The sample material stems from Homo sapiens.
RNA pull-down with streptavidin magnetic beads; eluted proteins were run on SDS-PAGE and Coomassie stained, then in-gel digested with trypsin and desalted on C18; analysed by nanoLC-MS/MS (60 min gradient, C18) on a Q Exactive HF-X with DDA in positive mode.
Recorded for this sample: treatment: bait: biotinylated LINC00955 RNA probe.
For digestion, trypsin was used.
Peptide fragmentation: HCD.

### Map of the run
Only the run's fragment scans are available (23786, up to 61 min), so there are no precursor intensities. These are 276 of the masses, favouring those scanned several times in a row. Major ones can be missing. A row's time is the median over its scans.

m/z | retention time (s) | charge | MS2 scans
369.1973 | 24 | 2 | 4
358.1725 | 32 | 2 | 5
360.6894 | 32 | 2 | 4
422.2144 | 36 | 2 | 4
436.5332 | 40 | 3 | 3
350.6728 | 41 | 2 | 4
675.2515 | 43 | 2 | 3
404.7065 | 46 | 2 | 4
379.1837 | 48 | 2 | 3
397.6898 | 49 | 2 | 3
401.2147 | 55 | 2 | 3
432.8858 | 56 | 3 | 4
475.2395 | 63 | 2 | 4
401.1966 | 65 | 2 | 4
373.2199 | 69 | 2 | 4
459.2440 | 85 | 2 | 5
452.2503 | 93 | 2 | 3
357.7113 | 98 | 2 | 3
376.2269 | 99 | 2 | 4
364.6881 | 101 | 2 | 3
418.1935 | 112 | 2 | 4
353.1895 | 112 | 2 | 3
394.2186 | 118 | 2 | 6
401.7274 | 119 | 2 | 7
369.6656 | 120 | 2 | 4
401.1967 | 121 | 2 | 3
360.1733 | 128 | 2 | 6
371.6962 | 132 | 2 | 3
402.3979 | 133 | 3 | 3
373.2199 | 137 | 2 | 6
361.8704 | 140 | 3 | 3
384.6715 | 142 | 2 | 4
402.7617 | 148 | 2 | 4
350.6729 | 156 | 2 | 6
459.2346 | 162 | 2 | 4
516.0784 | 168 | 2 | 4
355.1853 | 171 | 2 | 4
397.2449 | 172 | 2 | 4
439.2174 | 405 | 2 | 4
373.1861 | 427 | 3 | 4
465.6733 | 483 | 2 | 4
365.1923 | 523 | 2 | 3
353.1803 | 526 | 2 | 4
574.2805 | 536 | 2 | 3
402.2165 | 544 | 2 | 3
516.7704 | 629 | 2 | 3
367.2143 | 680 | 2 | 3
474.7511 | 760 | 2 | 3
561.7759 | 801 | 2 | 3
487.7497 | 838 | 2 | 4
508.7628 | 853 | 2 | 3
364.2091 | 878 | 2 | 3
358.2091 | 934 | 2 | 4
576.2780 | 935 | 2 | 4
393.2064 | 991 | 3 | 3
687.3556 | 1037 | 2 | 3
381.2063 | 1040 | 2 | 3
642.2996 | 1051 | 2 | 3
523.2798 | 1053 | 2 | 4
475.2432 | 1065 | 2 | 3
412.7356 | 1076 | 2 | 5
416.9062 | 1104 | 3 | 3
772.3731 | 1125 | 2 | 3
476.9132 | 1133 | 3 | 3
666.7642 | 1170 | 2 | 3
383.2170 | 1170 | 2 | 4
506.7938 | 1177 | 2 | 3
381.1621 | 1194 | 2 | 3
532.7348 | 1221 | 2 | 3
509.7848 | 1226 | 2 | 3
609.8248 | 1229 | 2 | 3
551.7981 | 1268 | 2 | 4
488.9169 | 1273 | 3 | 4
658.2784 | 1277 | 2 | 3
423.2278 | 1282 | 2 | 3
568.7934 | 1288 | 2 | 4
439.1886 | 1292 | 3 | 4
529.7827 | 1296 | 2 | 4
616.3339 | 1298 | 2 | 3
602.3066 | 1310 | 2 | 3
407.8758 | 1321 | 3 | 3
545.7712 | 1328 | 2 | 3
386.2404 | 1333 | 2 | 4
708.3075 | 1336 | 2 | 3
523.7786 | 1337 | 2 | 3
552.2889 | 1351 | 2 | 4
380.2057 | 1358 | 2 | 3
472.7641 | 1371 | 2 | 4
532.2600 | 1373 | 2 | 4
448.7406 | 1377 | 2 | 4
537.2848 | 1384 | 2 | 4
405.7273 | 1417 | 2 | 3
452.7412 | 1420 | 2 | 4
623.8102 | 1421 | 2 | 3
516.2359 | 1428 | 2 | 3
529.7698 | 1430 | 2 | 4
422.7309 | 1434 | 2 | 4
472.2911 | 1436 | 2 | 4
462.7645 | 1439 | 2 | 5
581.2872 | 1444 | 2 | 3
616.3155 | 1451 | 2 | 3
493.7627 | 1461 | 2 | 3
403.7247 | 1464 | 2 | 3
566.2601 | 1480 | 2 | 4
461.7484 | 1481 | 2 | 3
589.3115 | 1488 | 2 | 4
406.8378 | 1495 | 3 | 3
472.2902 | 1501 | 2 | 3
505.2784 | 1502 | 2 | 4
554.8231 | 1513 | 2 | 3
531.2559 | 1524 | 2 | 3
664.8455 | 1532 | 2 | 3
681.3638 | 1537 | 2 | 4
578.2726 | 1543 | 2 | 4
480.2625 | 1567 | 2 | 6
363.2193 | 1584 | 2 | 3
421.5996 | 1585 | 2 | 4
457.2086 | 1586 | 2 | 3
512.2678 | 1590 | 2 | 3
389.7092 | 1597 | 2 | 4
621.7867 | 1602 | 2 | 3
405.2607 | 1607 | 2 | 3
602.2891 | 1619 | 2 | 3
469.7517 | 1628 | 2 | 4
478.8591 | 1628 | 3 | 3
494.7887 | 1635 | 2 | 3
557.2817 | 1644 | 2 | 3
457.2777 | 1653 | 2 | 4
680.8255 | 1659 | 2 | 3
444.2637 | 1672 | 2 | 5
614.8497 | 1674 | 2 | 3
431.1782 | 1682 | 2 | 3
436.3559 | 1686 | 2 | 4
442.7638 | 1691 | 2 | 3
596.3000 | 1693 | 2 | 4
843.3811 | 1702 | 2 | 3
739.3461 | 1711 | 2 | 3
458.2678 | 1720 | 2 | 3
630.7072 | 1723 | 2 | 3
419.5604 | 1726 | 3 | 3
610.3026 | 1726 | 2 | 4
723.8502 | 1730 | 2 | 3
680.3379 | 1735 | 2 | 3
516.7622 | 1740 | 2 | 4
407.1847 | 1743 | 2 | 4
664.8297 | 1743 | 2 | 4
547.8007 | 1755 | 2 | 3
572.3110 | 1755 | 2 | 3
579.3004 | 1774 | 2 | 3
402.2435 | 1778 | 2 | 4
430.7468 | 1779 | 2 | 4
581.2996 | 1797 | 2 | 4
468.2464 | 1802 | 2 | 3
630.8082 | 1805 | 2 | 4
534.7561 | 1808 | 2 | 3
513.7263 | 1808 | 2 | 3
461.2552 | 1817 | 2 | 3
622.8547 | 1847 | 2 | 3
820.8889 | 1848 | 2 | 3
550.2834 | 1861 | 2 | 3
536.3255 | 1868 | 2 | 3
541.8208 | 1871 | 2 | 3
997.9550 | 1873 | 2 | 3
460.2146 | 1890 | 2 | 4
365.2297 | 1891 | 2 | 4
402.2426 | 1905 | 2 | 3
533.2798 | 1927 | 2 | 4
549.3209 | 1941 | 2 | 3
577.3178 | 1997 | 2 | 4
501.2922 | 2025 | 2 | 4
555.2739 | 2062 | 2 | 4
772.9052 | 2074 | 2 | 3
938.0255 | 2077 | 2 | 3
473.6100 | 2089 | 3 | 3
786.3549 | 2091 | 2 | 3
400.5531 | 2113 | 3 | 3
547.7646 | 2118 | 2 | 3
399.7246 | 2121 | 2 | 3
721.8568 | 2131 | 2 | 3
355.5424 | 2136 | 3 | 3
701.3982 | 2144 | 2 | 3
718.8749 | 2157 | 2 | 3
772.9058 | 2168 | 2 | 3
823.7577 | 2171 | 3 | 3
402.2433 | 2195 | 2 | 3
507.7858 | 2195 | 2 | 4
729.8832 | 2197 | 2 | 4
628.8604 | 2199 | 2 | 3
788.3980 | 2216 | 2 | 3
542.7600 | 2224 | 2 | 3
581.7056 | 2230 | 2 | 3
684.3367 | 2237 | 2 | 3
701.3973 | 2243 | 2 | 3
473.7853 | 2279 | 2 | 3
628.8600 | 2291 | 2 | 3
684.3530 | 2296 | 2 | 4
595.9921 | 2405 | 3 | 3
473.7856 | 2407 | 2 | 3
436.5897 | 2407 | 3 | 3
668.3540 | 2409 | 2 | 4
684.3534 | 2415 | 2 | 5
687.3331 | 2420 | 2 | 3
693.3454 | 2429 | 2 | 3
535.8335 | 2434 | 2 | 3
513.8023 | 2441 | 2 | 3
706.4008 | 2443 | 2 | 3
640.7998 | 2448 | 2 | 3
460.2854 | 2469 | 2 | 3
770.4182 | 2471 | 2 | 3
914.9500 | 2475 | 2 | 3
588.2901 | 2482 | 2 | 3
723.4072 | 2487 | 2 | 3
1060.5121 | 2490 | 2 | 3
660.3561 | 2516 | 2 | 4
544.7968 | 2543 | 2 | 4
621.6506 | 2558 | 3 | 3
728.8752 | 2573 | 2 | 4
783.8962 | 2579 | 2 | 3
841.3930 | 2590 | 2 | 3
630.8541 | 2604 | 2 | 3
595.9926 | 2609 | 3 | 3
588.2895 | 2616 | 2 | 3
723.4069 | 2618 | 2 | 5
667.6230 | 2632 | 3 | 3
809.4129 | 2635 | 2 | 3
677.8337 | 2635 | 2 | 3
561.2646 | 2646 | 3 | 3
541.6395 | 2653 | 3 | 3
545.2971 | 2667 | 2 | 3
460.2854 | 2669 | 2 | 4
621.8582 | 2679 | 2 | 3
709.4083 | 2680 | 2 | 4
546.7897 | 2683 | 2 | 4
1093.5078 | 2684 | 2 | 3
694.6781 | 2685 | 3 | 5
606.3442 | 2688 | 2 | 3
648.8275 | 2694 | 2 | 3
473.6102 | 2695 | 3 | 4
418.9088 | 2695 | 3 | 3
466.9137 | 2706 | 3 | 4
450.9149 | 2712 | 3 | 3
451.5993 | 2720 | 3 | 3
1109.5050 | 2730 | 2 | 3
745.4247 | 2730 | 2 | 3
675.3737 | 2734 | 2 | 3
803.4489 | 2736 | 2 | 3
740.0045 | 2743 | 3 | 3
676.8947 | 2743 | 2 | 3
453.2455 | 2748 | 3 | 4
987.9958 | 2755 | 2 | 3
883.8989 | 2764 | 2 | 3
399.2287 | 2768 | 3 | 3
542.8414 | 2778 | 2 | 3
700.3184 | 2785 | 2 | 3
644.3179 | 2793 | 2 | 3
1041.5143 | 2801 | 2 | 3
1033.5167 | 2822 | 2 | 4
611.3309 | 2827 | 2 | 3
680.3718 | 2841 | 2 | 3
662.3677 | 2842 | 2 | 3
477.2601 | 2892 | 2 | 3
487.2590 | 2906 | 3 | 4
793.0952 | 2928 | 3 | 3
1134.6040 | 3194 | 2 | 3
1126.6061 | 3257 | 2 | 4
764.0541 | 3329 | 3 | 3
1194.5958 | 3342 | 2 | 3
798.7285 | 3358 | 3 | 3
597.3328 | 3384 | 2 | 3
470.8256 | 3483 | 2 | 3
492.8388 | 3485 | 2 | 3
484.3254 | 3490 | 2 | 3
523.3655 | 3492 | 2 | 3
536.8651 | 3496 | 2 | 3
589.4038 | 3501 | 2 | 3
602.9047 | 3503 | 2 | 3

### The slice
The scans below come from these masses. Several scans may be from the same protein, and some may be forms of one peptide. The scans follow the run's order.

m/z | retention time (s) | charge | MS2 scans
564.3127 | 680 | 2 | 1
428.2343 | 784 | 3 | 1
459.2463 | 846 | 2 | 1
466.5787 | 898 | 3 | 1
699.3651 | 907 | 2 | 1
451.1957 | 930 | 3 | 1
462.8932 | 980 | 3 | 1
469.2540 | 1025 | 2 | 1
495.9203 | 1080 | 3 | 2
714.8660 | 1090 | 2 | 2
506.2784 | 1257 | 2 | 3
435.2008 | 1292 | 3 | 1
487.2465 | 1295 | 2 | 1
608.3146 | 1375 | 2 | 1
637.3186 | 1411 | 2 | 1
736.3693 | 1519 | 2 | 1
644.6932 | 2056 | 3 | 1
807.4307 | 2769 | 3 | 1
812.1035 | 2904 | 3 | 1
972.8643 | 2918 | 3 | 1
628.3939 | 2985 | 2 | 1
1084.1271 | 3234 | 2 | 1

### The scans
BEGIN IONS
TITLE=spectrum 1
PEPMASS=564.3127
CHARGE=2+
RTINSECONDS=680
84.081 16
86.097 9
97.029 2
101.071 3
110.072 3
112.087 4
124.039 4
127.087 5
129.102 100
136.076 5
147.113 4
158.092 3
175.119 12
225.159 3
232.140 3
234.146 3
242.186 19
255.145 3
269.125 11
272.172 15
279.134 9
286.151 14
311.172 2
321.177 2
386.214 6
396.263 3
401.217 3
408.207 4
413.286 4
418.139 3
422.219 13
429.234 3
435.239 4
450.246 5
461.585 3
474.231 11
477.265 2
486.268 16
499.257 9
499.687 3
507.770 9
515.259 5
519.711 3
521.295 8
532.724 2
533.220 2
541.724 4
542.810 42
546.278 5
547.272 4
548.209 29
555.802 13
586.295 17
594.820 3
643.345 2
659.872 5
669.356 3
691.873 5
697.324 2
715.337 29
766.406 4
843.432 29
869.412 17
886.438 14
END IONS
Fragment matches: {"Imm-K-NH3": 84.081, "Imm-L/I": 86.097, "Imm-R-NH3": 112.087, "y(1)-NH3": 158.092, "y(1)": 175.119, "b(2)-NH3": 225.159, "b(2)": 242.186, "y(2)-NH3": 255.145, "y(2)": 272.172, "y(3)": 386.214, "b(3)-NH3": 396.263, "b(3)": 413.286, "y(8)-NH3 2+": 499.257, "y(8) 2+": 507.770, "y(4)": 515.259, "p-NH3 2+": 555.802, "y(5)": 586.295, "y(6)-H2O": 697.324, "y(6)": 715.337, "y(7)-NH3": 869.412, "y(7)": 886.438}
Possible identities:
#1 LKK[Carbamyl]EAENPR: 0.90
From: Splicing factor 3A subunit 1 (SF3A1, Q15459)

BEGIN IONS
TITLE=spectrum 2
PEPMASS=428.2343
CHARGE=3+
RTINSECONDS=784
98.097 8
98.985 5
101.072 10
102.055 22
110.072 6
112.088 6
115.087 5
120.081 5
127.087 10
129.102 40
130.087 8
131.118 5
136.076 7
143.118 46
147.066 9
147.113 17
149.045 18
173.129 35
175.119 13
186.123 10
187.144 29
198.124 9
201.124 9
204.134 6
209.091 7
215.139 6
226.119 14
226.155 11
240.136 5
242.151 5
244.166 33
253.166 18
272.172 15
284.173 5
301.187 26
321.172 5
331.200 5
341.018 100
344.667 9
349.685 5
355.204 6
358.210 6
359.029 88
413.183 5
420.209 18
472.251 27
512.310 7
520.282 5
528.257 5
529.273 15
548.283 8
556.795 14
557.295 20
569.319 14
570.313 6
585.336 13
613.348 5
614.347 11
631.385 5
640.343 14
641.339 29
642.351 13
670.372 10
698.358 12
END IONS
Fragment matches: {"Imm-Q": 101.072, "Imm-E": 102.055, "Imm-R-NH3": 112.088, "y(1)-H2O": 129.102, "y(1)-NH3": 130.087, "a(1)": 143.118, "y(1)": 147.113, "y(2)-H2O": 226.155, "y(2)": 244.166, "b(5) 2+": 349.685, "y(3)": 358.210, "y(4)": 472.251, "y(9)-NH3 2+": 548.283, "y(9) 2+": 556.795, "b(4)": 569.319, "y(5)": 585.336, "b(5)": 698.358}
Possible identities:
#1 [Carbamidomethyl]-IRQNEINNPK: 0.60
#2 IRQNE[Carbamidomethyl]INNPK: 0.20
#3 another sequence or form: 0.20
From: Splicing factor 3A subunit 1 (SF3A1, Q15459), if the peptide is right

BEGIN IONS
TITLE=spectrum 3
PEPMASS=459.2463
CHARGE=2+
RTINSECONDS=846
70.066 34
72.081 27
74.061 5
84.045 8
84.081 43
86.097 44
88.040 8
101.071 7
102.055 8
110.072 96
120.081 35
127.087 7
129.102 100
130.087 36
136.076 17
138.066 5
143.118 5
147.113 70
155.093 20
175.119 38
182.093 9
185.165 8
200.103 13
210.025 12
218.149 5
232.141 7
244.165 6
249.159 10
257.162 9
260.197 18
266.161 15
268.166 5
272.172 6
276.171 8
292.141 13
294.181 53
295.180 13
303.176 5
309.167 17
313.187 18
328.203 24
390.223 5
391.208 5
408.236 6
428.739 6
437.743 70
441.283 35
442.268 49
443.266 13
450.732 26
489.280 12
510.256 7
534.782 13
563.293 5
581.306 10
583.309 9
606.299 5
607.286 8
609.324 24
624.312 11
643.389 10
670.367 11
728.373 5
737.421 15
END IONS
Fragment matches: {"Imm-V": 72.081, "Imm-E-H2O": 84.045, "Imm-K-NH3": 84.081, "Imm-E": 102.055, "Imm-H": 110.072, "Imm-F": 120.081, "y(1)-H2O": 129.102, "y(1)-NH3": 130.087, "y(1)": 147.113, "y(2)-H2O": 276.171, "b(2)-NH3": 292.141, "y(2)": 294.181, "b(2)": 309.167, "b(3)-H2O": 390.223, "b(3)-NH3": 391.208, "b(3)": 408.236, "p-NH3 2+": 450.732, "y(4)": 510.256, "b(5)-H2O": 606.299, "b(5)-NH3": 607.286, "y(5)": 609.324, "b(5)": 624.312}
Possible identities:
#1 HK[Carbamyl]VSEFK: 0.50
#2 [Carbamyl]-HKVSEFK: 0.35
#3 another sequence or form: 0.15
From: Splicing factor 3A subunit 1 (SF3A1, Q15459)

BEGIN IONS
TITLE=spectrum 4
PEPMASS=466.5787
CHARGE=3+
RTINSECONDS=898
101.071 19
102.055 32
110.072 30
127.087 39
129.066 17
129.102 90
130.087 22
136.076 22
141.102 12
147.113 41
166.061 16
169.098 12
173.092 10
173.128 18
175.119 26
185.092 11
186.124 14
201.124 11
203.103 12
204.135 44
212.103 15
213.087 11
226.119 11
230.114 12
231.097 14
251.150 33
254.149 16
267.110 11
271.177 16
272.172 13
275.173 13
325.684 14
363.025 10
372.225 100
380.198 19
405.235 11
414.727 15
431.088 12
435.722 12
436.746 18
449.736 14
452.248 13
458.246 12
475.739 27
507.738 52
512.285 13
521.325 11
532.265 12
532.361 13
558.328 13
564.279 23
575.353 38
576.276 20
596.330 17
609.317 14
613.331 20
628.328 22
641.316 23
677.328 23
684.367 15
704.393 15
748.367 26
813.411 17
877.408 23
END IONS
Fragment matches: {"Imm-E": 102.055, "Imm-H": 110.072, "b(2)-H2O 2+": 127.087, "y(1)-H2O": 129.102, "y(1)-NH3": 130.087, "y(1)": 147.113, "y(2)-H2O": 186.124, "y(2)": 204.135, "internal ATG-H2O": 212.103, "internal PAG": 226.119, "internal ATG": 230.114, "b(2)-NH3": 254.149, "b(2)": 271.177, "y(3)": 275.173, "b(5) 2+": 325.684, "y(4)": 372.225, "y(10)-CH4SO 2+": 475.739, "y(10) 2+": 507.738, "y(6)-CH4SO": 512.285, "b(4)": 521.325, "y(11) 2+": 564.279, "y(6)": 576.276, "y(12)-CH4SO 2+": 596.330, "y(7)-CH4SO": 613.331, "y(12) 2+": 628.328, "y(7)": 677.328, "y(8)-CH4SO": 684.367, "y(8)": 748.367, "y(9)-CH4SO": 813.411, "y(9)": 877.408}
Possible identities:
#1 [Carbamyl]-VKIHEATGM[Oxidation]PAGK: 0.55
#2 VK[Carbamyl]IHEATGM[Oxidation]PAGK: 0.35
#3 another sequence or form: 0.10
From: Splicing factor 3A subunit 1 (SF3A1, Q15459)

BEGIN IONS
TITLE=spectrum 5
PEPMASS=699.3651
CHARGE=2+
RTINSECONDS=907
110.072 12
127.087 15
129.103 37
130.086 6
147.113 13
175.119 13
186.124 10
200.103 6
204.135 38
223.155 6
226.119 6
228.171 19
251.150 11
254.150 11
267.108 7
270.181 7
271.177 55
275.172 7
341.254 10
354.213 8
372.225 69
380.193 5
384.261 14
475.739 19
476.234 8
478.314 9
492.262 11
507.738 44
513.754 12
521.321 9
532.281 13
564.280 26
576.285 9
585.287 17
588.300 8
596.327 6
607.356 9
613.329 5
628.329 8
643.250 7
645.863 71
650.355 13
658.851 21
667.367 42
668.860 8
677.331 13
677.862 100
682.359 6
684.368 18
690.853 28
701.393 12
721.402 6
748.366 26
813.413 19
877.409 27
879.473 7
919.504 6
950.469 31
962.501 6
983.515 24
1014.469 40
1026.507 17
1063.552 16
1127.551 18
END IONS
Fragment matches: {"Imm-H": 110.072, "y(1)-H2O": 129.103, "y(1)-NH3": 130.086, "y(1)": 147.113, "y(2)-H2O": 186.124, "y(2)": 204.135, "internal IH-CO": 223.155, "internal PAG": 226.119, "internal IH": 251.150, "b(2)-NH3": 254.150, "internal HE": 267.108, "b(2)": 271.177, "y(3)": 275.172, "y(4)-H2O": 354.213, "y(4)": 372.225, "internal IHE": 380.193, "b(3)": 384.261, "y(10)-CH4SO 2+": 475.739, "y(10) 2+": 507.738, "b(9) 2+": 513.754, "b(4)": 521.321, "y(11)-CH4SO 2+": 532.281, "y(11) 2+": 564.280, "y(6)": 576.285, "y(12)-CH4SO 2+": 596.327, "y(7)-CH4SO": 613.329, "y(12) 2+": 628.329, "b(5)": 650.355, "p-CH4SO 2+": 667.367, "y(7)": 677.331, "y(8)-CH4SO": 684.368, "p-NH3 2+": 690.853, "b(6)": 721.402, "y(8)": 748.366, "y(9)-CH4SO": 813.413, "y(9)": 877.409, "b(8)": 879.473, "y(10)-CH4SO": 950.469, "b(9)-CH4SO": 962.501, "y(10)": 1014.469, "b(9)": 1026.507, "y(11)-CH4SO": 1063.552, "y(11)": 1127.551}
Possible identities:
#1 [Carbamyl]-VKIHEATGM[Oxidation]PAGK: 0.70
#2 VK[Carbamyl]IHEATGM[Oxidation]PAGK: 0.20
#3 another sequence or form: 0.10
From: Splicing factor 3A subunit 1 (SF3A1, Q15459)

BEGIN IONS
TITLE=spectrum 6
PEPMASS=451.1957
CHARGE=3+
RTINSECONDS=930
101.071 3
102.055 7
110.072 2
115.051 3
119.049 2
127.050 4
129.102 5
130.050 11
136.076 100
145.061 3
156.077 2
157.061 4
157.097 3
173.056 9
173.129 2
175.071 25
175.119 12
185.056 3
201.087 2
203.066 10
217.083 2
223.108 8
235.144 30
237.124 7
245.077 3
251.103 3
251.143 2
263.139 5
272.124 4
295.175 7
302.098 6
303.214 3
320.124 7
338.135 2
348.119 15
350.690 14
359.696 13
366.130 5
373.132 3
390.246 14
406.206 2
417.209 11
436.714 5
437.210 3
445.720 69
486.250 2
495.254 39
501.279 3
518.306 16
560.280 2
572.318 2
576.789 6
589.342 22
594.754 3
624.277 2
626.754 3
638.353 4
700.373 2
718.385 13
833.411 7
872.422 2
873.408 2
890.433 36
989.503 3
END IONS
Fragment matches: -
Possible identities: no reliable match

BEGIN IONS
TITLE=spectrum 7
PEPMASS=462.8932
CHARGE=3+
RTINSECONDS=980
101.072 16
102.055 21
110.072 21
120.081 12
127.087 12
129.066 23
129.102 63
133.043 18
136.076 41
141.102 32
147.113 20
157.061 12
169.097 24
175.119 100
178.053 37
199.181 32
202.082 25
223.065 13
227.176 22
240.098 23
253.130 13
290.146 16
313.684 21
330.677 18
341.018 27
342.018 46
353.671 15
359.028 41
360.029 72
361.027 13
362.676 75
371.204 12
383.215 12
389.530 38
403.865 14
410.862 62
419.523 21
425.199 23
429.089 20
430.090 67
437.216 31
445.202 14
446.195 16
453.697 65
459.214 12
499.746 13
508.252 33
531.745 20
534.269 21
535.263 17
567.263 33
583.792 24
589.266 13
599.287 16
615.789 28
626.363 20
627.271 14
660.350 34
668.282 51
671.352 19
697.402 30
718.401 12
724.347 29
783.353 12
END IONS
Fragment matches: -
Possible identities: unidentified

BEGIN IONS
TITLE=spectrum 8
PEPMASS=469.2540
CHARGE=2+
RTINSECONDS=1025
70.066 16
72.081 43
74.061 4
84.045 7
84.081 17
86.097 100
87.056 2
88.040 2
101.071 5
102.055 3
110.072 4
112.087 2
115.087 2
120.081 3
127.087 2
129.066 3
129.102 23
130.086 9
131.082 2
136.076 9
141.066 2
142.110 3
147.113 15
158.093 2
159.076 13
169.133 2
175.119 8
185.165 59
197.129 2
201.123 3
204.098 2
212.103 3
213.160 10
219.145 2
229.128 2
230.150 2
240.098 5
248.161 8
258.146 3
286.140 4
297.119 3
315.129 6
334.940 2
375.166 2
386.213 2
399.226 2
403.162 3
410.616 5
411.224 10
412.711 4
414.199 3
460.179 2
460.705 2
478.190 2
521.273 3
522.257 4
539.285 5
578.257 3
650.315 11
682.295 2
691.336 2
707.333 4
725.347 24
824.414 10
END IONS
Fragment matches: {"Imm-V": 72.081, "Imm-T": 74.061, "Imm-Q-NH3": 84.045, "Imm-K-NH3": 84.081, "Imm-L/I": 86.097, "Imm-Q": 101.071, "y(1)-H2O": 129.102, "y(1)-NH3": 130.086, "Imm-Y": 136.076, "y(1)": 147.113, "a(2)": 185.165, "b(2)": 213.160, "y(2)-H2O": 230.150, "y(2)": 248.161, "internal VE[Carbamidomethyl]-CO": 258.146, "internal VE[Carbamidomethyl]": 286.140, "internal E[Carbamidomethyl]Q-H2O": 297.119, "internal E[Carbamidomethyl]Q": 315.129, "b(3)": 399.226, "y(3)": 411.224, "y(6) 2+": 412.711, "internal VE[Carbamidomethyl]Q": 414.199, "internal E[Carbamidomethyl]QY": 478.190, "y(4)-H2O": 521.273, "y(4)-NH3": 522.257, "y(4)": 539.285, "y(5)-H2O": 707.333, "y(5)": 725.347, "y(6)": 824.414}
Possible identities:
#1 LVE[Carbamidomethyl]QYTK: 0.90
From: Splicing factor 3A subunit 1 (SF3A1, Q15459)

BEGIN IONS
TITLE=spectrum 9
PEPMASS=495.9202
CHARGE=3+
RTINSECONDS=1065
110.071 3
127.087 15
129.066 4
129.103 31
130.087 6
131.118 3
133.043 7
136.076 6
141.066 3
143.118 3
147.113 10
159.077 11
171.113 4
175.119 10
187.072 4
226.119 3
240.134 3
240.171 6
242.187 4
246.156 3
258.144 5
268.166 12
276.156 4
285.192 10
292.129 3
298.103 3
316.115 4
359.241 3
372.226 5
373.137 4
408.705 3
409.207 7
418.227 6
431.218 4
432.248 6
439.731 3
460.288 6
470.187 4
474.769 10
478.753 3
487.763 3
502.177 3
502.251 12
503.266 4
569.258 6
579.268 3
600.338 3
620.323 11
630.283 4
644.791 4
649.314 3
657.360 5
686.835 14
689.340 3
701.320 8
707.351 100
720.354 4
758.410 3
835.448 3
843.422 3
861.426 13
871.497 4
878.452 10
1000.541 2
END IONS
Fragment matches: {"y(1)-H2O": 129.103, "y(1)-NH3": 130.087, "a(2)": 143.118, "y(1)": 147.113, "b(2)": 171.113, "y(2)-H2O": 258.144, "y(2)": 276.156, "y(4)": 502.251, "y(10)-H2O 2+": 649.314, "y(11) 2+": 686.835, "y(6)": 758.410, "y(7)": 871.497, "y(8)": 1000.541}
Possible identities:
#1 IGE[Carbamidomethyl]EEIQKPEEK: 0.35
#2 IGEE[Carbamidomethyl]EIQKPEEK: 0.30
#3 IGEEE[Carbamidomethyl]IQKPEEK: 0.05
#4 another sequence or form: 0.30
From: Splicing factor 3A subunit 1 (SF3A1, Q15459), if the peptide is right

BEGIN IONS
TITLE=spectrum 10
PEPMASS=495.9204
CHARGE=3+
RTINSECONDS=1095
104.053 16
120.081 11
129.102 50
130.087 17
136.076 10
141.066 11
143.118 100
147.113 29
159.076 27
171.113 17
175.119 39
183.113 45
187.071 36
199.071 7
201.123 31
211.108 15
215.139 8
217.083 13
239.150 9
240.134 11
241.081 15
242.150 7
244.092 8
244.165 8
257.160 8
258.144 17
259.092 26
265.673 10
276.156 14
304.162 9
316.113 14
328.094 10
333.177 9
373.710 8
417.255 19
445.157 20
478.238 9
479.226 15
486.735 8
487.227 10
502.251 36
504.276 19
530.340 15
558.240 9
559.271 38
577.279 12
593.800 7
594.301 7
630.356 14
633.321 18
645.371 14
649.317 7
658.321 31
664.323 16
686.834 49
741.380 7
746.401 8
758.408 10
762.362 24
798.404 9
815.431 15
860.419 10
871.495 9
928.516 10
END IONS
Fragment matches: {"y(1)-H2O": 129.102, "y(1)-NH3": 130.087, "a(2)": 143.118, "y(1)": 147.113, "b(2)": 171.113, "y(2)-H2O": 258.144, "y(2)": 276.156, "internal GEE": 316.113, "internal EEE[Carbamidomethyl]": 445.157, "y(4)": 502.251, "internal EEE[Carbamidomethyl]I": 558.240, "y(9) 2+": 593.800, "y(9) 2+ M+1": 594.301, "y(10)-H2O 2+": 649.317, "y(10) 2+": 658.321, "y(11) 2+": 686.834, "y(6)-NH3": 741.380, "y(6)": 758.408, "y(7)": 871.495}
Possible identities:
#1 IGEEE[Carbamidomethyl]IQKPEEK: 0.25
#2 IGEE[Carbamidomethyl]EIQKPEEK: 0.25
#3 IGEEEIQKPE[Carbamidomethyl]EK: 0.15
#4 another sequence or form: 0.35
From: Splicing factor 3A subunit 1 (SF3A1, Q15459), if the peptide is right

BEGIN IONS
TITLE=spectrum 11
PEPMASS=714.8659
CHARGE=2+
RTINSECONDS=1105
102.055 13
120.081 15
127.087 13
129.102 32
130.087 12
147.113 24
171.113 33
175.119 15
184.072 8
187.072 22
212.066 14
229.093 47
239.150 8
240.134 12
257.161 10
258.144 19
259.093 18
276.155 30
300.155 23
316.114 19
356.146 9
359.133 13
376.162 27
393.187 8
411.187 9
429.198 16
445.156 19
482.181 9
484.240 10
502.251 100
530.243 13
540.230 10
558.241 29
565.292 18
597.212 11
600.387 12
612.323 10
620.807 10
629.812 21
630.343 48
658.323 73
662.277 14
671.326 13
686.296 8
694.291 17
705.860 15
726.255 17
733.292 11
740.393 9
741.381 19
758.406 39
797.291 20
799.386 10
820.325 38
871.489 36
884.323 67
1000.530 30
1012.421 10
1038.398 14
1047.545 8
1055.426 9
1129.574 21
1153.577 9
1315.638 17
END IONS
Fragment matches: {"Imm-E": 102.055, "y(1)-H2O": 129.102, "y(1)-NH3": 130.087, "y(1)": 147.113, "b(2)": 171.113, "internal GE": 187.072, "internal QK": 257.161, "y(2)-H2O": 258.144, "internal EE": 259.093, "y(2)": 276.155, "b(3)": 300.155, "internal GEE": 316.114, "internal PEE": 356.146, "b(4)-H2O": 411.187, "b(4)": 429.198, "internal GEEE": 445.156, "y(4)-H2O": 484.240, "y(4)": 502.251, "a(5)": 530.243, "b(5)-H2O": 540.230, "b(5)": 558.241, "y(9) 2+": 565.292, "y(10)-H2O 2+": 620.807, "y(10) 2+": 629.812, "y(5)": 630.343, "y(11) 2+": 658.323, "b(6)": 671.326, "p-H2O 2+": 705.860, "y(6)-H2O": 740.393, "y(6)-NH3": 741.381, "y(6)": 758.406, "b(7)": 799.386, "y(7)": 871.489, "y(8)": 1000.530, "y(9)": 1129.574, "b(10)": 1153.577, "y(11)": 1315.638}
Possible identities:
#1 IGEEEIQKPEEK: 0.99
From: Splicing factor 3A subunit 1 (SF3A1, Q15459)

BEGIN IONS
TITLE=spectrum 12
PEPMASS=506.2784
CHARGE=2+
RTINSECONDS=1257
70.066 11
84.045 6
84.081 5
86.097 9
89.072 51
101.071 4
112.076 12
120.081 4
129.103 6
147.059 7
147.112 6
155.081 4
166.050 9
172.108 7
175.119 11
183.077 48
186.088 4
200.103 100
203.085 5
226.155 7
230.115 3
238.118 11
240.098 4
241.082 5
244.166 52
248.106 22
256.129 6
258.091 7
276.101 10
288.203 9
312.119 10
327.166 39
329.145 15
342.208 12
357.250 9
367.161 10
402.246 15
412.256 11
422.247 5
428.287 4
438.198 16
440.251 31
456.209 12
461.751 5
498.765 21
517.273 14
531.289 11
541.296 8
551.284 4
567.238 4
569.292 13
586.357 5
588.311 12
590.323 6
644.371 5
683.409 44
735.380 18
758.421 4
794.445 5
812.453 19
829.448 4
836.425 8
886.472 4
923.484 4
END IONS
Fragment matches: {"Imm-P": 70.066, "Imm-E-H2O": 84.045, "Imm-K-NH3": 84.081, "Imm-L/I": 86.097, "Imm-Q": 101.071, "y(1)-H2O": 129.103, "y(1)": 147.112, "a(2)": 172.108, "b(2)-NH3": 183.077, "b(2)": 200.103, "y(2)-H2O": 226.155, "internal SAA": 230.115, "internal PSA-H2O": 238.118, "y(2)": 244.166, "internal PSA": 256.129, "b(3)-NH3": 312.119, "internal PSAA": 327.166, "b(3)": 329.145, "y(7) 2+": 342.208, "y(3)": 357.250, "y(4)": 428.287, "internal PSAAI": 440.251, "y(9)-H2O 2+": 461.751, "b(6)-NH3": 567.238, "y(6)": 586.357, "y(7)": 683.409, "y(8)-H2O": 794.445, "y(8)": 812.453, "y(9)-NH3": 923.484}
Possible identities:
#1 AQEPSAAIPK: 0.99
From: Splicing factor 3A subunit 1 (SF3A1, Q15459)

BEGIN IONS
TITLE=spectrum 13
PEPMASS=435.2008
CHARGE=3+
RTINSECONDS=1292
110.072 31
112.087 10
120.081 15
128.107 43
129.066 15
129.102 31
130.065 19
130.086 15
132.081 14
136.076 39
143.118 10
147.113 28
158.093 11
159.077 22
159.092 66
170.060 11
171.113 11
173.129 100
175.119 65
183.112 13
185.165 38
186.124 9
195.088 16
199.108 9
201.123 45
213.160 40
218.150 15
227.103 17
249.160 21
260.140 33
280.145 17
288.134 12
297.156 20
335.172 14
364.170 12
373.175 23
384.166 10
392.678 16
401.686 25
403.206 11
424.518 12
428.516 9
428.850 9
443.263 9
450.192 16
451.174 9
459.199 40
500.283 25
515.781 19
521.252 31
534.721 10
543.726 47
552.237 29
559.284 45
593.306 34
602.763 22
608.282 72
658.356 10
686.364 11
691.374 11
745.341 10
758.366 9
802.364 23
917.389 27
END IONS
Fragment matches: {"Imm-H": 110.072, "Imm-R-NH3": 112.087, "y(1)-NH3": 158.093, "Imm-W": 159.092, "a(2)": 173.129, "y(1)": 175.119, "b(2)-H2O": 183.112, "internal GH": 195.088, "b(2)": 201.123, "internal TW-CO": 260.140, "internal TW": 288.134, "y(7)-H2O 2+": 364.170, "y(7) 2+": 373.175, "y(8)-H2O 2+": 392.678, "y(8) 2+": 401.686, "y(9)-H2O 2+": 450.192, "y(9) 2+": 459.199, "y(5)": 521.252, "y(10)-NH3 2+": 543.726, "y(10) 2+": 552.237, "y(11) 2+": 602.763, "y(6)": 608.282, "y(7)": 745.341, "y(8)": 802.364, "y(9)": 917.389}
Possible identities:
#1 VTWDGHSGSMAR: 0.99
From: Splicing factor 3A subunit 1 (SF3A1, Q15459)

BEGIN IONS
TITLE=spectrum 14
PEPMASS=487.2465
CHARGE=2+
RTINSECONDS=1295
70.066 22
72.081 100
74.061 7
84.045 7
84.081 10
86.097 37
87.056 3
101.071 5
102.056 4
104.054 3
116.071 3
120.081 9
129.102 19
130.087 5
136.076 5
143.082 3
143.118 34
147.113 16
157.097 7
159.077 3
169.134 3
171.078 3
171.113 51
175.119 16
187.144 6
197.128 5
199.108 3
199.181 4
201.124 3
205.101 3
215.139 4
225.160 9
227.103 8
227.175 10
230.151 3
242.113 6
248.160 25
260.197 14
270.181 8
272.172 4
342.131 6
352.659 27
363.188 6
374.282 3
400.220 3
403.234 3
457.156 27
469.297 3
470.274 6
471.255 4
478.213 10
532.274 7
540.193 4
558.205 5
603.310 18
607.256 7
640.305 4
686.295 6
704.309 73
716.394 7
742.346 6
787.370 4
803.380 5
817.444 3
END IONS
Fragment matches: {"Imm-P": 70.066, "Imm-V": 72.081, "Imm-T": 74.061, "Imm-E-H2O": 84.045, "Imm-K-NH3": 84.081, "Imm-L/I": 86.097, "Imm-E": 102.056, "y(1)-H2O": 129.102, "y(1)-NH3": 130.087, "a(2)": 143.118, "y(1)": 147.113, "internal VP-CO": 169.134, "b(2)": 171.113, "internal VP": 197.128, "internal PE-CO": 199.108, "internal PE": 227.103, "y(2)-H2O": 230.151, "y(2)": 248.160, "b(3)": 270.181, "internal PED": 342.131, "y(6) 2+": 352.659, "y(3)": 363.188, "internal PEDD": 457.156, "y(4)": 478.213, "internal PEDDT": 558.205, "y(5)": 607.256, "y(6)-H2O": 686.295, "y(6)": 704.309, "y(7)": 803.380}
Possible identities:
#1 GLVPEDDTK: 0.99
From: Splicing factor 3A subunit 1 (SF3A1, Q15459)

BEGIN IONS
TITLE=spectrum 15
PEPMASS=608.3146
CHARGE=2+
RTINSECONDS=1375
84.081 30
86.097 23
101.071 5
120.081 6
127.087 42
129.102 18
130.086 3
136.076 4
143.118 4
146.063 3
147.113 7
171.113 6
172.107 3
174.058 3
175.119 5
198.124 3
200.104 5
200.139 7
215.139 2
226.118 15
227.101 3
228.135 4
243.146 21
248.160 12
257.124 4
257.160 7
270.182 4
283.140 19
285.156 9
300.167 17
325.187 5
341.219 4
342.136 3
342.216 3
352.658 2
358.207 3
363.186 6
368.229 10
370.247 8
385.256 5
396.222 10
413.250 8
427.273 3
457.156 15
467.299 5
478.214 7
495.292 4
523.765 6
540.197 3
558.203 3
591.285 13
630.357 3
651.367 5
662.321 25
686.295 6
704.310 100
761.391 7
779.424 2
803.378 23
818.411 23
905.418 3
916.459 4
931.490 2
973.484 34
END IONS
Compared with scan 14, the neutral mass is about 242.14 Da heavier. Shared peaks include scan 14's y(1), y(2), y(3), y(4), y(6), y(6) 2+ and y(7). Shifted by that mass: that scan's b(2) to 413.250 (b(4) here).
Fragment matches: {"Imm-K-NH3": 84.081, "Imm-L/I": 86.097, "y(1)-H2O": 129.102, "y(1)-NH3": 130.086, "internal GL-CO": 143.118, "y(1)": 147.113, "internal GL": 171.113, "b(2)-NH3": 226.118, "internal PE": 227.101, "b(2)": 243.146, "y(2)": 248.160, "internal GLV": 270.182, "b(3)-NH3": 283.140, "b(3)": 300.167, "internal K[Carbamyl]GL": 342.216, "y(6) 2+": 352.658, "y(3)": 363.186, "a(4)": 385.256, "b(4)-NH3": 396.222, "b(4)": 413.250, "internal PEDD": 457.156, "y(4)": 478.214, "b(5)-NH3": 495.292, "internal PEDDT": 558.203, "y(6)-H2O": 686.295, "y(6)": 704.310, "y(7)": 803.378, "y(8)": 916.459, "y(9)": 973.484}
Possible identities:
#1 AK[Carbamyl]GLVPEDDTK: 0.90
From: Splicing factor 3A subunit 1 (SF3A1, Q15459)

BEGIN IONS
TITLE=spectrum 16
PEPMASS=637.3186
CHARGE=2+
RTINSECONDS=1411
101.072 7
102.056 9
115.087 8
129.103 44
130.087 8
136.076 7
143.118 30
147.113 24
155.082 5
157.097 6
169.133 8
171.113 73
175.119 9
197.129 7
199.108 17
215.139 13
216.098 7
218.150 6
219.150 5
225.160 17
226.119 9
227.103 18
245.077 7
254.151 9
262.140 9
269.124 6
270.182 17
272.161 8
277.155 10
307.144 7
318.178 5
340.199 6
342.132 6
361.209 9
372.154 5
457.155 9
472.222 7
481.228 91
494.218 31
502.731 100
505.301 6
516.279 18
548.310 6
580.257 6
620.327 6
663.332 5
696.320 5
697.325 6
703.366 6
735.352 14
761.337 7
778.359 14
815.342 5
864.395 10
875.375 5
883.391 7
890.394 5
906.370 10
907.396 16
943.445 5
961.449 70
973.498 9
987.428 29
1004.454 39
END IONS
Against scan 14, this peptide measures about 300.14 Da heavier. The peaks in common include that scan's b(2), b(3) and y(1). Moved by the same mass: scan 14's y(2) to 548.310 (y(4) here), y(3) to 663.332 (y(5) here), y(4) to 778.359 (y(6) here), y(5) to 907.396 (y(7) here), y(6) to 1004.454 (y(8) here).
Fragment matches: {"Imm-E": 102.056, "y(1)-H2O": 129.103, "y(1)-NH3": 130.087, "a(2)": 143.118, "y(1)": 147.113, "internal VP-CO": 169.133, "b(2)": 171.113, "internal VP": 197.129, "internal PE-CO": 199.108, "internal PE": 227.103, "internal ED": 245.077, "b(3)": 270.182, "internal PED": 342.132, "internal PEDD": 457.155, "y(8)-NH3 2+": 494.218, "y(8) 2+": 502.731, "y(4)": 548.310, "y(5)": 663.332, "y(6)-NH3": 761.337, "y(6)": 778.359, "y(7)": 907.396, "y(8)-NH3": 987.428, "y(8)": 1004.454}
Possible identities:
#1 GLVPEDDTK[Carbamyl]EK: 0.85
#2 another sequence or form: 0.15
From: Splicing factor 3A subunit 1 (SF3A1, Q15459)

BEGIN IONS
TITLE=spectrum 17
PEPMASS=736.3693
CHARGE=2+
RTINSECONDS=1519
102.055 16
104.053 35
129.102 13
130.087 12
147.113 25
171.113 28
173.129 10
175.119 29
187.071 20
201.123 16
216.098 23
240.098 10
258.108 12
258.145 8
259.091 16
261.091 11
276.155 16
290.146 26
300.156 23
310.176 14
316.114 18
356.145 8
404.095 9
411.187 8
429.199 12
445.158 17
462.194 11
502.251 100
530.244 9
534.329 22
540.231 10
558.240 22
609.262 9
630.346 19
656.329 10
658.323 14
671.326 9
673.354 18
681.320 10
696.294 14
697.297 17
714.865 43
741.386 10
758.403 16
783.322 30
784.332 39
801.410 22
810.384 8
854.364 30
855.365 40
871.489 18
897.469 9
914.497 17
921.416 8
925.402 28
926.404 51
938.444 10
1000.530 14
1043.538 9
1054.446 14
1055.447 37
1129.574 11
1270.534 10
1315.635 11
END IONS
Relative to scan 11, this peptide measures about 43.01 Da heavier. Shared peaks include scan 11's b(2), b(3), b(4), b(5), b(6), y(1), y(2) and y(4). Shifted by that mass: scan 11's y(5) to 673.354, y(6) to 801.410, y(7) to 914.497, y(8) to 1043.538.
Fragment matches: {"Imm-E": 102.055, "y(1)-H2O": 129.102, "y(1)-NH3": 130.087, "y(1)": 147.113, "b(2)": 171.113, "y(2)-H2O": 258.145, "y(2)": 276.155, "b(3)": 300.156, "internal GEE": 316.114, "internal PEE": 356.145, "b(4)-H2O": 411.187, "b(4)": 429.199, "internal GEEE": 445.158, "y(4)": 502.251, "a(5)": 530.244, "b(5)-H2O": 540.231, "b(5)": 558.240, "y(5)-NH3": 656.329, "b(6)": 671.326, "y(5)": 673.354, "y(6)": 801.410, "y(7)-NH3": 897.469, "y(7)": 914.497, "y(8)": 1043.538}
Possible identities:
#1 IGEEEIQK[Carbamyl]PEEK: 0.90
From: Splicing factor 3A subunit 1 (SF3A1, Q15459)

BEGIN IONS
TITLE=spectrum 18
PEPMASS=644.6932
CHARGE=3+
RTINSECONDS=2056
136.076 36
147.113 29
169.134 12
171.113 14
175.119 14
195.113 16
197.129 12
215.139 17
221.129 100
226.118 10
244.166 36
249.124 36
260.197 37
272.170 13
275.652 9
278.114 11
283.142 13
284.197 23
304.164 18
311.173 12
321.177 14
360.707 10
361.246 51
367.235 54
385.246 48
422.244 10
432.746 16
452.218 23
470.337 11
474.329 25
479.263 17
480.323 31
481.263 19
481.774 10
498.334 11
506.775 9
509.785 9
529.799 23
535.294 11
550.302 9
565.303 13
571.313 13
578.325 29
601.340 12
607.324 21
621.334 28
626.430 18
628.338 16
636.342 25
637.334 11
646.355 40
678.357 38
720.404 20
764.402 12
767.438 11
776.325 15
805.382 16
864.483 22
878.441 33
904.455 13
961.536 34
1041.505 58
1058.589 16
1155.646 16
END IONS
Fragment matches: -
Possible identities: unknown

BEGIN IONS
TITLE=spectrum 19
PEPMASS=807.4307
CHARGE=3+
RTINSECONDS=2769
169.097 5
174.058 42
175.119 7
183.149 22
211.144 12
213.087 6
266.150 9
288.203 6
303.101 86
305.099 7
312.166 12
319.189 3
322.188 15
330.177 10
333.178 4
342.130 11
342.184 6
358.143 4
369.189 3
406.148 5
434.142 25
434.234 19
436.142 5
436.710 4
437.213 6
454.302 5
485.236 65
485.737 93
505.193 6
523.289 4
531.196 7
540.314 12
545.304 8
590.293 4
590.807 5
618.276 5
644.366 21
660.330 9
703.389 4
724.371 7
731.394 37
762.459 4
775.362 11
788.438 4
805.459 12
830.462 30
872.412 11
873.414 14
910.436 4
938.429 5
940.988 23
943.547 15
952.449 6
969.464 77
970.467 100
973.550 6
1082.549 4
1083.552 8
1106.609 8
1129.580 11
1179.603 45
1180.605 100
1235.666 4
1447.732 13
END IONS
Fragment matches: {"internal PPA": 266.150, "b(3)-H2O": 312.166, "b(6) 2+": 319.189, "b(3)": 330.177, "y(3)": 333.178, "internal PDE": 342.130, "internal PDEY": 505.193, "b(5)-NH3": 523.289, "b(5)": 540.314, "y(10)-NH3 2+": 545.304, "internal PDEYL": 618.276, "y(6)": 644.366, "y(13) 2+": 724.371, "y(7)": 731.394, "b(8)-NH3": 788.438, "b(8)": 805.459, "y(8)": 830.462, "y(18) 2+": 940.988, "y(9)": 943.547, "b(10)": 973.550, "y(10)": 1106.609, "y(11)": 1235.666, "y(13)": 1447.732}
Possible identities:
#1 ASK[Carbamyl]PLPPAPAPDEYLVSPITGEK: 0.90
From: Splicing factor 3A subunit 1 (SF3A1, Q15459)

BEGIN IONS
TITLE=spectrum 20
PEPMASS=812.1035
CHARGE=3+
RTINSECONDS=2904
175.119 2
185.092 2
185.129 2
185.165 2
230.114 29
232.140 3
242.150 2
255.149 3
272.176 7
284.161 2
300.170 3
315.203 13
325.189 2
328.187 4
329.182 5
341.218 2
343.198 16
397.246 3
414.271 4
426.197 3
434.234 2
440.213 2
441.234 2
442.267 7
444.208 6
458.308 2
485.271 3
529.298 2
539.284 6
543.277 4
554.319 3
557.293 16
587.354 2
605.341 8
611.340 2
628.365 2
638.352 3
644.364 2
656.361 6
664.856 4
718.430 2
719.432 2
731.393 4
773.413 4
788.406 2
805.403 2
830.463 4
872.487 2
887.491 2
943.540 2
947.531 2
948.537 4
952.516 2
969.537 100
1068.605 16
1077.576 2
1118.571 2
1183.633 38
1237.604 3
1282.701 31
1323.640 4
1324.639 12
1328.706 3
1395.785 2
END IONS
Fragment matches: {"y(5)-H2O": 529.298, "y(6)": 644.364, "b(13) 2+": 664.856, "y(7)": 731.393, "y(14) 2+": 788.406, "y(8)": 830.463, "y(9)": 943.540, "b(13)": 1328.706}
Possible identities:
#1 ASKPLPPAPAPD[Carbamidomethyl]EYLVSPITGEK: 0.20
#2 ASKPLPPAPAPDE[Carbamidomethyl]YLVSPITGEK: 0.15
#3 another sequence or form: 0.65
From: Splicing factor 3A subunit 1 (SF3A1, Q15459), if the peptide is right

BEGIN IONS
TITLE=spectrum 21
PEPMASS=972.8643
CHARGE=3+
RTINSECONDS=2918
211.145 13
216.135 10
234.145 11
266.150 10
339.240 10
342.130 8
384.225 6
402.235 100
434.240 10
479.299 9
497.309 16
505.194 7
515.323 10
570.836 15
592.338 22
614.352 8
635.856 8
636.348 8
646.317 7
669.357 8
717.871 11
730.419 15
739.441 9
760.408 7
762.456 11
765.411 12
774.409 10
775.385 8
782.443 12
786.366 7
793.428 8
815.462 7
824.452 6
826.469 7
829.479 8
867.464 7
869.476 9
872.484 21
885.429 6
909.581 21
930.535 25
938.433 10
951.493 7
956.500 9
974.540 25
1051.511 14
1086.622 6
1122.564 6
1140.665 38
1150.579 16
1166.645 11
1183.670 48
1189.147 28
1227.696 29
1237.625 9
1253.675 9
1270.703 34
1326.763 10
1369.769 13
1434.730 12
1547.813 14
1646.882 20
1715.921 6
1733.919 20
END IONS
Fragment matches: {"internal PL": 211.145, "y(2)-H2O": 216.135, "y(2)": 234.145, "internal PPA": 266.150, "internal KPL": 339.240, "internal PDE": 342.130, "b(4)": 384.225, "y(4)": 402.235, "internal PPAPA": 434.240, "b(5)-H2O": 479.299, "b(5)": 497.309, "internal PDEY": 505.194, "y(5)": 515.323, "y(11) 2+": 592.338, "y(12) 2+": 635.856, "internal PITGEK[Carbamyl]": 669.357, "b(14) 2+": 717.871, "b(8)": 762.456, "b(15)-H2O 2+": 765.411, "b(15) 2+": 774.409, "y(7)": 815.462, "b(17) 2+": 867.464, "y(8)": 872.484, "b(10)": 930.535, "y(9)-NH3": 956.500, "y(10)": 1086.622, "y(11)-NH3": 1166.645, "y(11)": 1183.670, "y(12)": 1270.703, "y(13)": 1369.769, "b(14)": 1434.730, "b(15)": 1547.813, "b(16)": 1646.882, "b(17)": 1733.919}
Possible identities:
#1 ASKPLPPAPAPDEYLVSPITGEK[Carbamyl]IPASK: 0.90
From: Splicing factor 3A subunit 1 (SF3A1, Q15459)

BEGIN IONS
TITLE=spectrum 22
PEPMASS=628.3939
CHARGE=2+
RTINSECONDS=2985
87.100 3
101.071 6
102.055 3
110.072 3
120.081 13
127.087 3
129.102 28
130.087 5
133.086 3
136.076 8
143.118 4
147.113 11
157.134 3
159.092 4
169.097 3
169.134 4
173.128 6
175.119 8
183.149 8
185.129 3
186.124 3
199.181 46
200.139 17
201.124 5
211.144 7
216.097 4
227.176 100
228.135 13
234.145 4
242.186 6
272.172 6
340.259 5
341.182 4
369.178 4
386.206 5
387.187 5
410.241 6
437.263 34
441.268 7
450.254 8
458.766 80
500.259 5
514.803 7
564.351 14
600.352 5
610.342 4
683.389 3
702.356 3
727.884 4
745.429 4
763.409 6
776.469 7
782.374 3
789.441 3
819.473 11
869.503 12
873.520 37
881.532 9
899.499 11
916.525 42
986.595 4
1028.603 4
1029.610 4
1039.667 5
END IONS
Fragment matches: {"Imm-F": 120.081, "y(1)-H2O": 129.102, "y(1)-NH3": 130.087, "y(1)": 147.113, "internal IP-CO": 183.149, "a(2)": 199.181, "internal IP": 211.144, "b(2)": 227.176, "y(2)": 234.145, "b(3)": 340.259, "y(7) 2+": 410.241, "y(8)-NH3 2+": 450.254, "y(8) 2+": 458.766, "internal PPK[Carbamyl]GLF": 683.389, "y(7)": 819.473, "y(8)-NH3": 899.499, "y(8)": 916.525, "y(9)": 1029.610}
Possible identities:
#1 ILIPPK[Carbamyl]GLFSK: 0.90
From: Splicing factor 3A subunit 1 (SF3A1, Q15459)

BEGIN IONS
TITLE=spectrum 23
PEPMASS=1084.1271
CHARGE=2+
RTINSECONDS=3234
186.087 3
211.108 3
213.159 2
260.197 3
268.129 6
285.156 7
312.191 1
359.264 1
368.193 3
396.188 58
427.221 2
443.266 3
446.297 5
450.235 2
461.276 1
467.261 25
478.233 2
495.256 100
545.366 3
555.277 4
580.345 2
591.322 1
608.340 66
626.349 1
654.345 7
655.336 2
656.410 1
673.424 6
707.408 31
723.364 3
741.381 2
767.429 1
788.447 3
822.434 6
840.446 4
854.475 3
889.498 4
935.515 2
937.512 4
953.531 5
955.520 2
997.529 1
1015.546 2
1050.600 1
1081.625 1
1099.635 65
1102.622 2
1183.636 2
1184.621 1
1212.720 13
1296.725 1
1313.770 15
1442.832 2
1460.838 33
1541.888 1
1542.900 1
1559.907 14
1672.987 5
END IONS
Fragment matches: {"internal GQ": 186.087, "b(2)": 211.108, "internal VL": 213.159, "y(2)": 260.197, "b(3)": 268.129, "internal GQV": 285.156, "internal TLP": 312.191, "y(3)": 359.264, "a(4)": 368.193, "b(4)": 396.188, "internal PLTD": 427.221, "y(4)": 446.297, "internal LVFT": 461.276, "a(5)": 467.261, "b(5)-NH3": 478.233, "b(5)": 495.256, "y(5)": 545.366, "internal PLTDQ": 555.277, "a(6)": 580.345, "b(6)": 608.340, "internal PLTDQV": 654.345, "y(6)": 673.424, "b(7)": 707.408, "y(7)": 788.447, "b(8)": 854.475, "y(8)": 889.498, "b(9)-H2O": 937.512, "b(9)": 955.520, "b(10)-H2O": 1050.600, "y(10)-H2O": 1081.625, "y(10)": 1099.635, "y(11)": 1212.720, "y(12)": 1313.770, "y(13)-H2O": 1442.832, "y(13)": 1460.838, "y(14)-H2O": 1541.888, "y(14)-H2O M+1": 1542.900, "y(14)": 1559.907, "y(15)": 1672.987}
Possible identities:
#1 LN[Ammonia-loss]GQVLVFTLPLTDQVSVIK: 0.50
#2 LNGQ[Ammonia-loss]VLVFTLPLTDQVSVIK: 0.20
#3 another sequence or form: 0.30
From: Splicing factor 3A subunit 1 (SF3A1, Q15459), if the peptide is right

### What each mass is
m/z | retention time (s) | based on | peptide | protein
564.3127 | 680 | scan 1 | LKK[Carbamyl]EAENPR | SF3A1
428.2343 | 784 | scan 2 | [Carbamidomethyl]-IRQNEINNPK (uncertain) | SF3A1, if the peptide is right
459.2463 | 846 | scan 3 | HK[Carbamyl]VSEFK (site uncertain) | SF3A1
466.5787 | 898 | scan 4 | [Carbamyl]-VKIHEATGM[Oxidation]PAGK (site uncertain) | SF3A1
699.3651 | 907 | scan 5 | [Carbamyl]-VKIHEATGM[Oxidation]PAGK (site uncertain) | SF3A1
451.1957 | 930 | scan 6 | no label | -
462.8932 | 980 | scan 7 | no label | -
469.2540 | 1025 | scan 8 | LVE[Carbamidomethyl]QYTK | SF3A1
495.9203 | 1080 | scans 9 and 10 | IGE[Carbamidomethyl]EEIQKPEEK (only a guess) | SF3A1, if the peptide is right
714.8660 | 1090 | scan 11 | IGEEEIQKPEEK | SF3A1
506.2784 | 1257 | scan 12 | AQEPSAAIPK | SF3A1
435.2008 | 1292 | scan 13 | VTWDGHSGSMAR | SF3A1
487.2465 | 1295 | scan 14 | GLVPEDDTK | SF3A1
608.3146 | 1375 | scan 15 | AK[Carbamyl]GLVPEDDTK | SF3A1
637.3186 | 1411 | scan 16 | GLVPEDDTK[Carbamyl]EK | SF3A1
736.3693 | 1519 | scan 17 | IGEEEIQK[Carbamyl]PEEK | SF3A1
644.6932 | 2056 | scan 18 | no label | -
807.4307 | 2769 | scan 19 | ASK[Carbamyl]PLPPAPAPDEYLVSPITGEK | SF3A1
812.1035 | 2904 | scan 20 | ASKPLPPAPAPD[Carbamidomethyl]EYLVSPITGEK (only a guess) | SF3A1, if the peptide is right
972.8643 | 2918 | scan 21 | ASKPLPPAPAPDEYLVSPITGEK[Carbamyl]IPASK | SF3A1
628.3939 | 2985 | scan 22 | ILIPPK[Carbamyl]GLFSK | SF3A1
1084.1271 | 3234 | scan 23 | LN[Ammonia-loss]GQVLVFTLPLTDQVSVIK (uncertain) | SF3A1, if the peptide is right

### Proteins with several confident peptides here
- Scans 1, 3, 4, 5, 8, 11, 12, 13, 14, 15, 16, 17, 19, 21 and 22: 13 peptides of Splicing factor 3A subunit 1 (SF3A1, Q15459). These scans cover residues 96-102, 106-115, 211-237, 397-424, 488-511, 532-544 and 742-754 of its 793 residues. Scans 2, 9, 10, 20 and 23 may belong here too.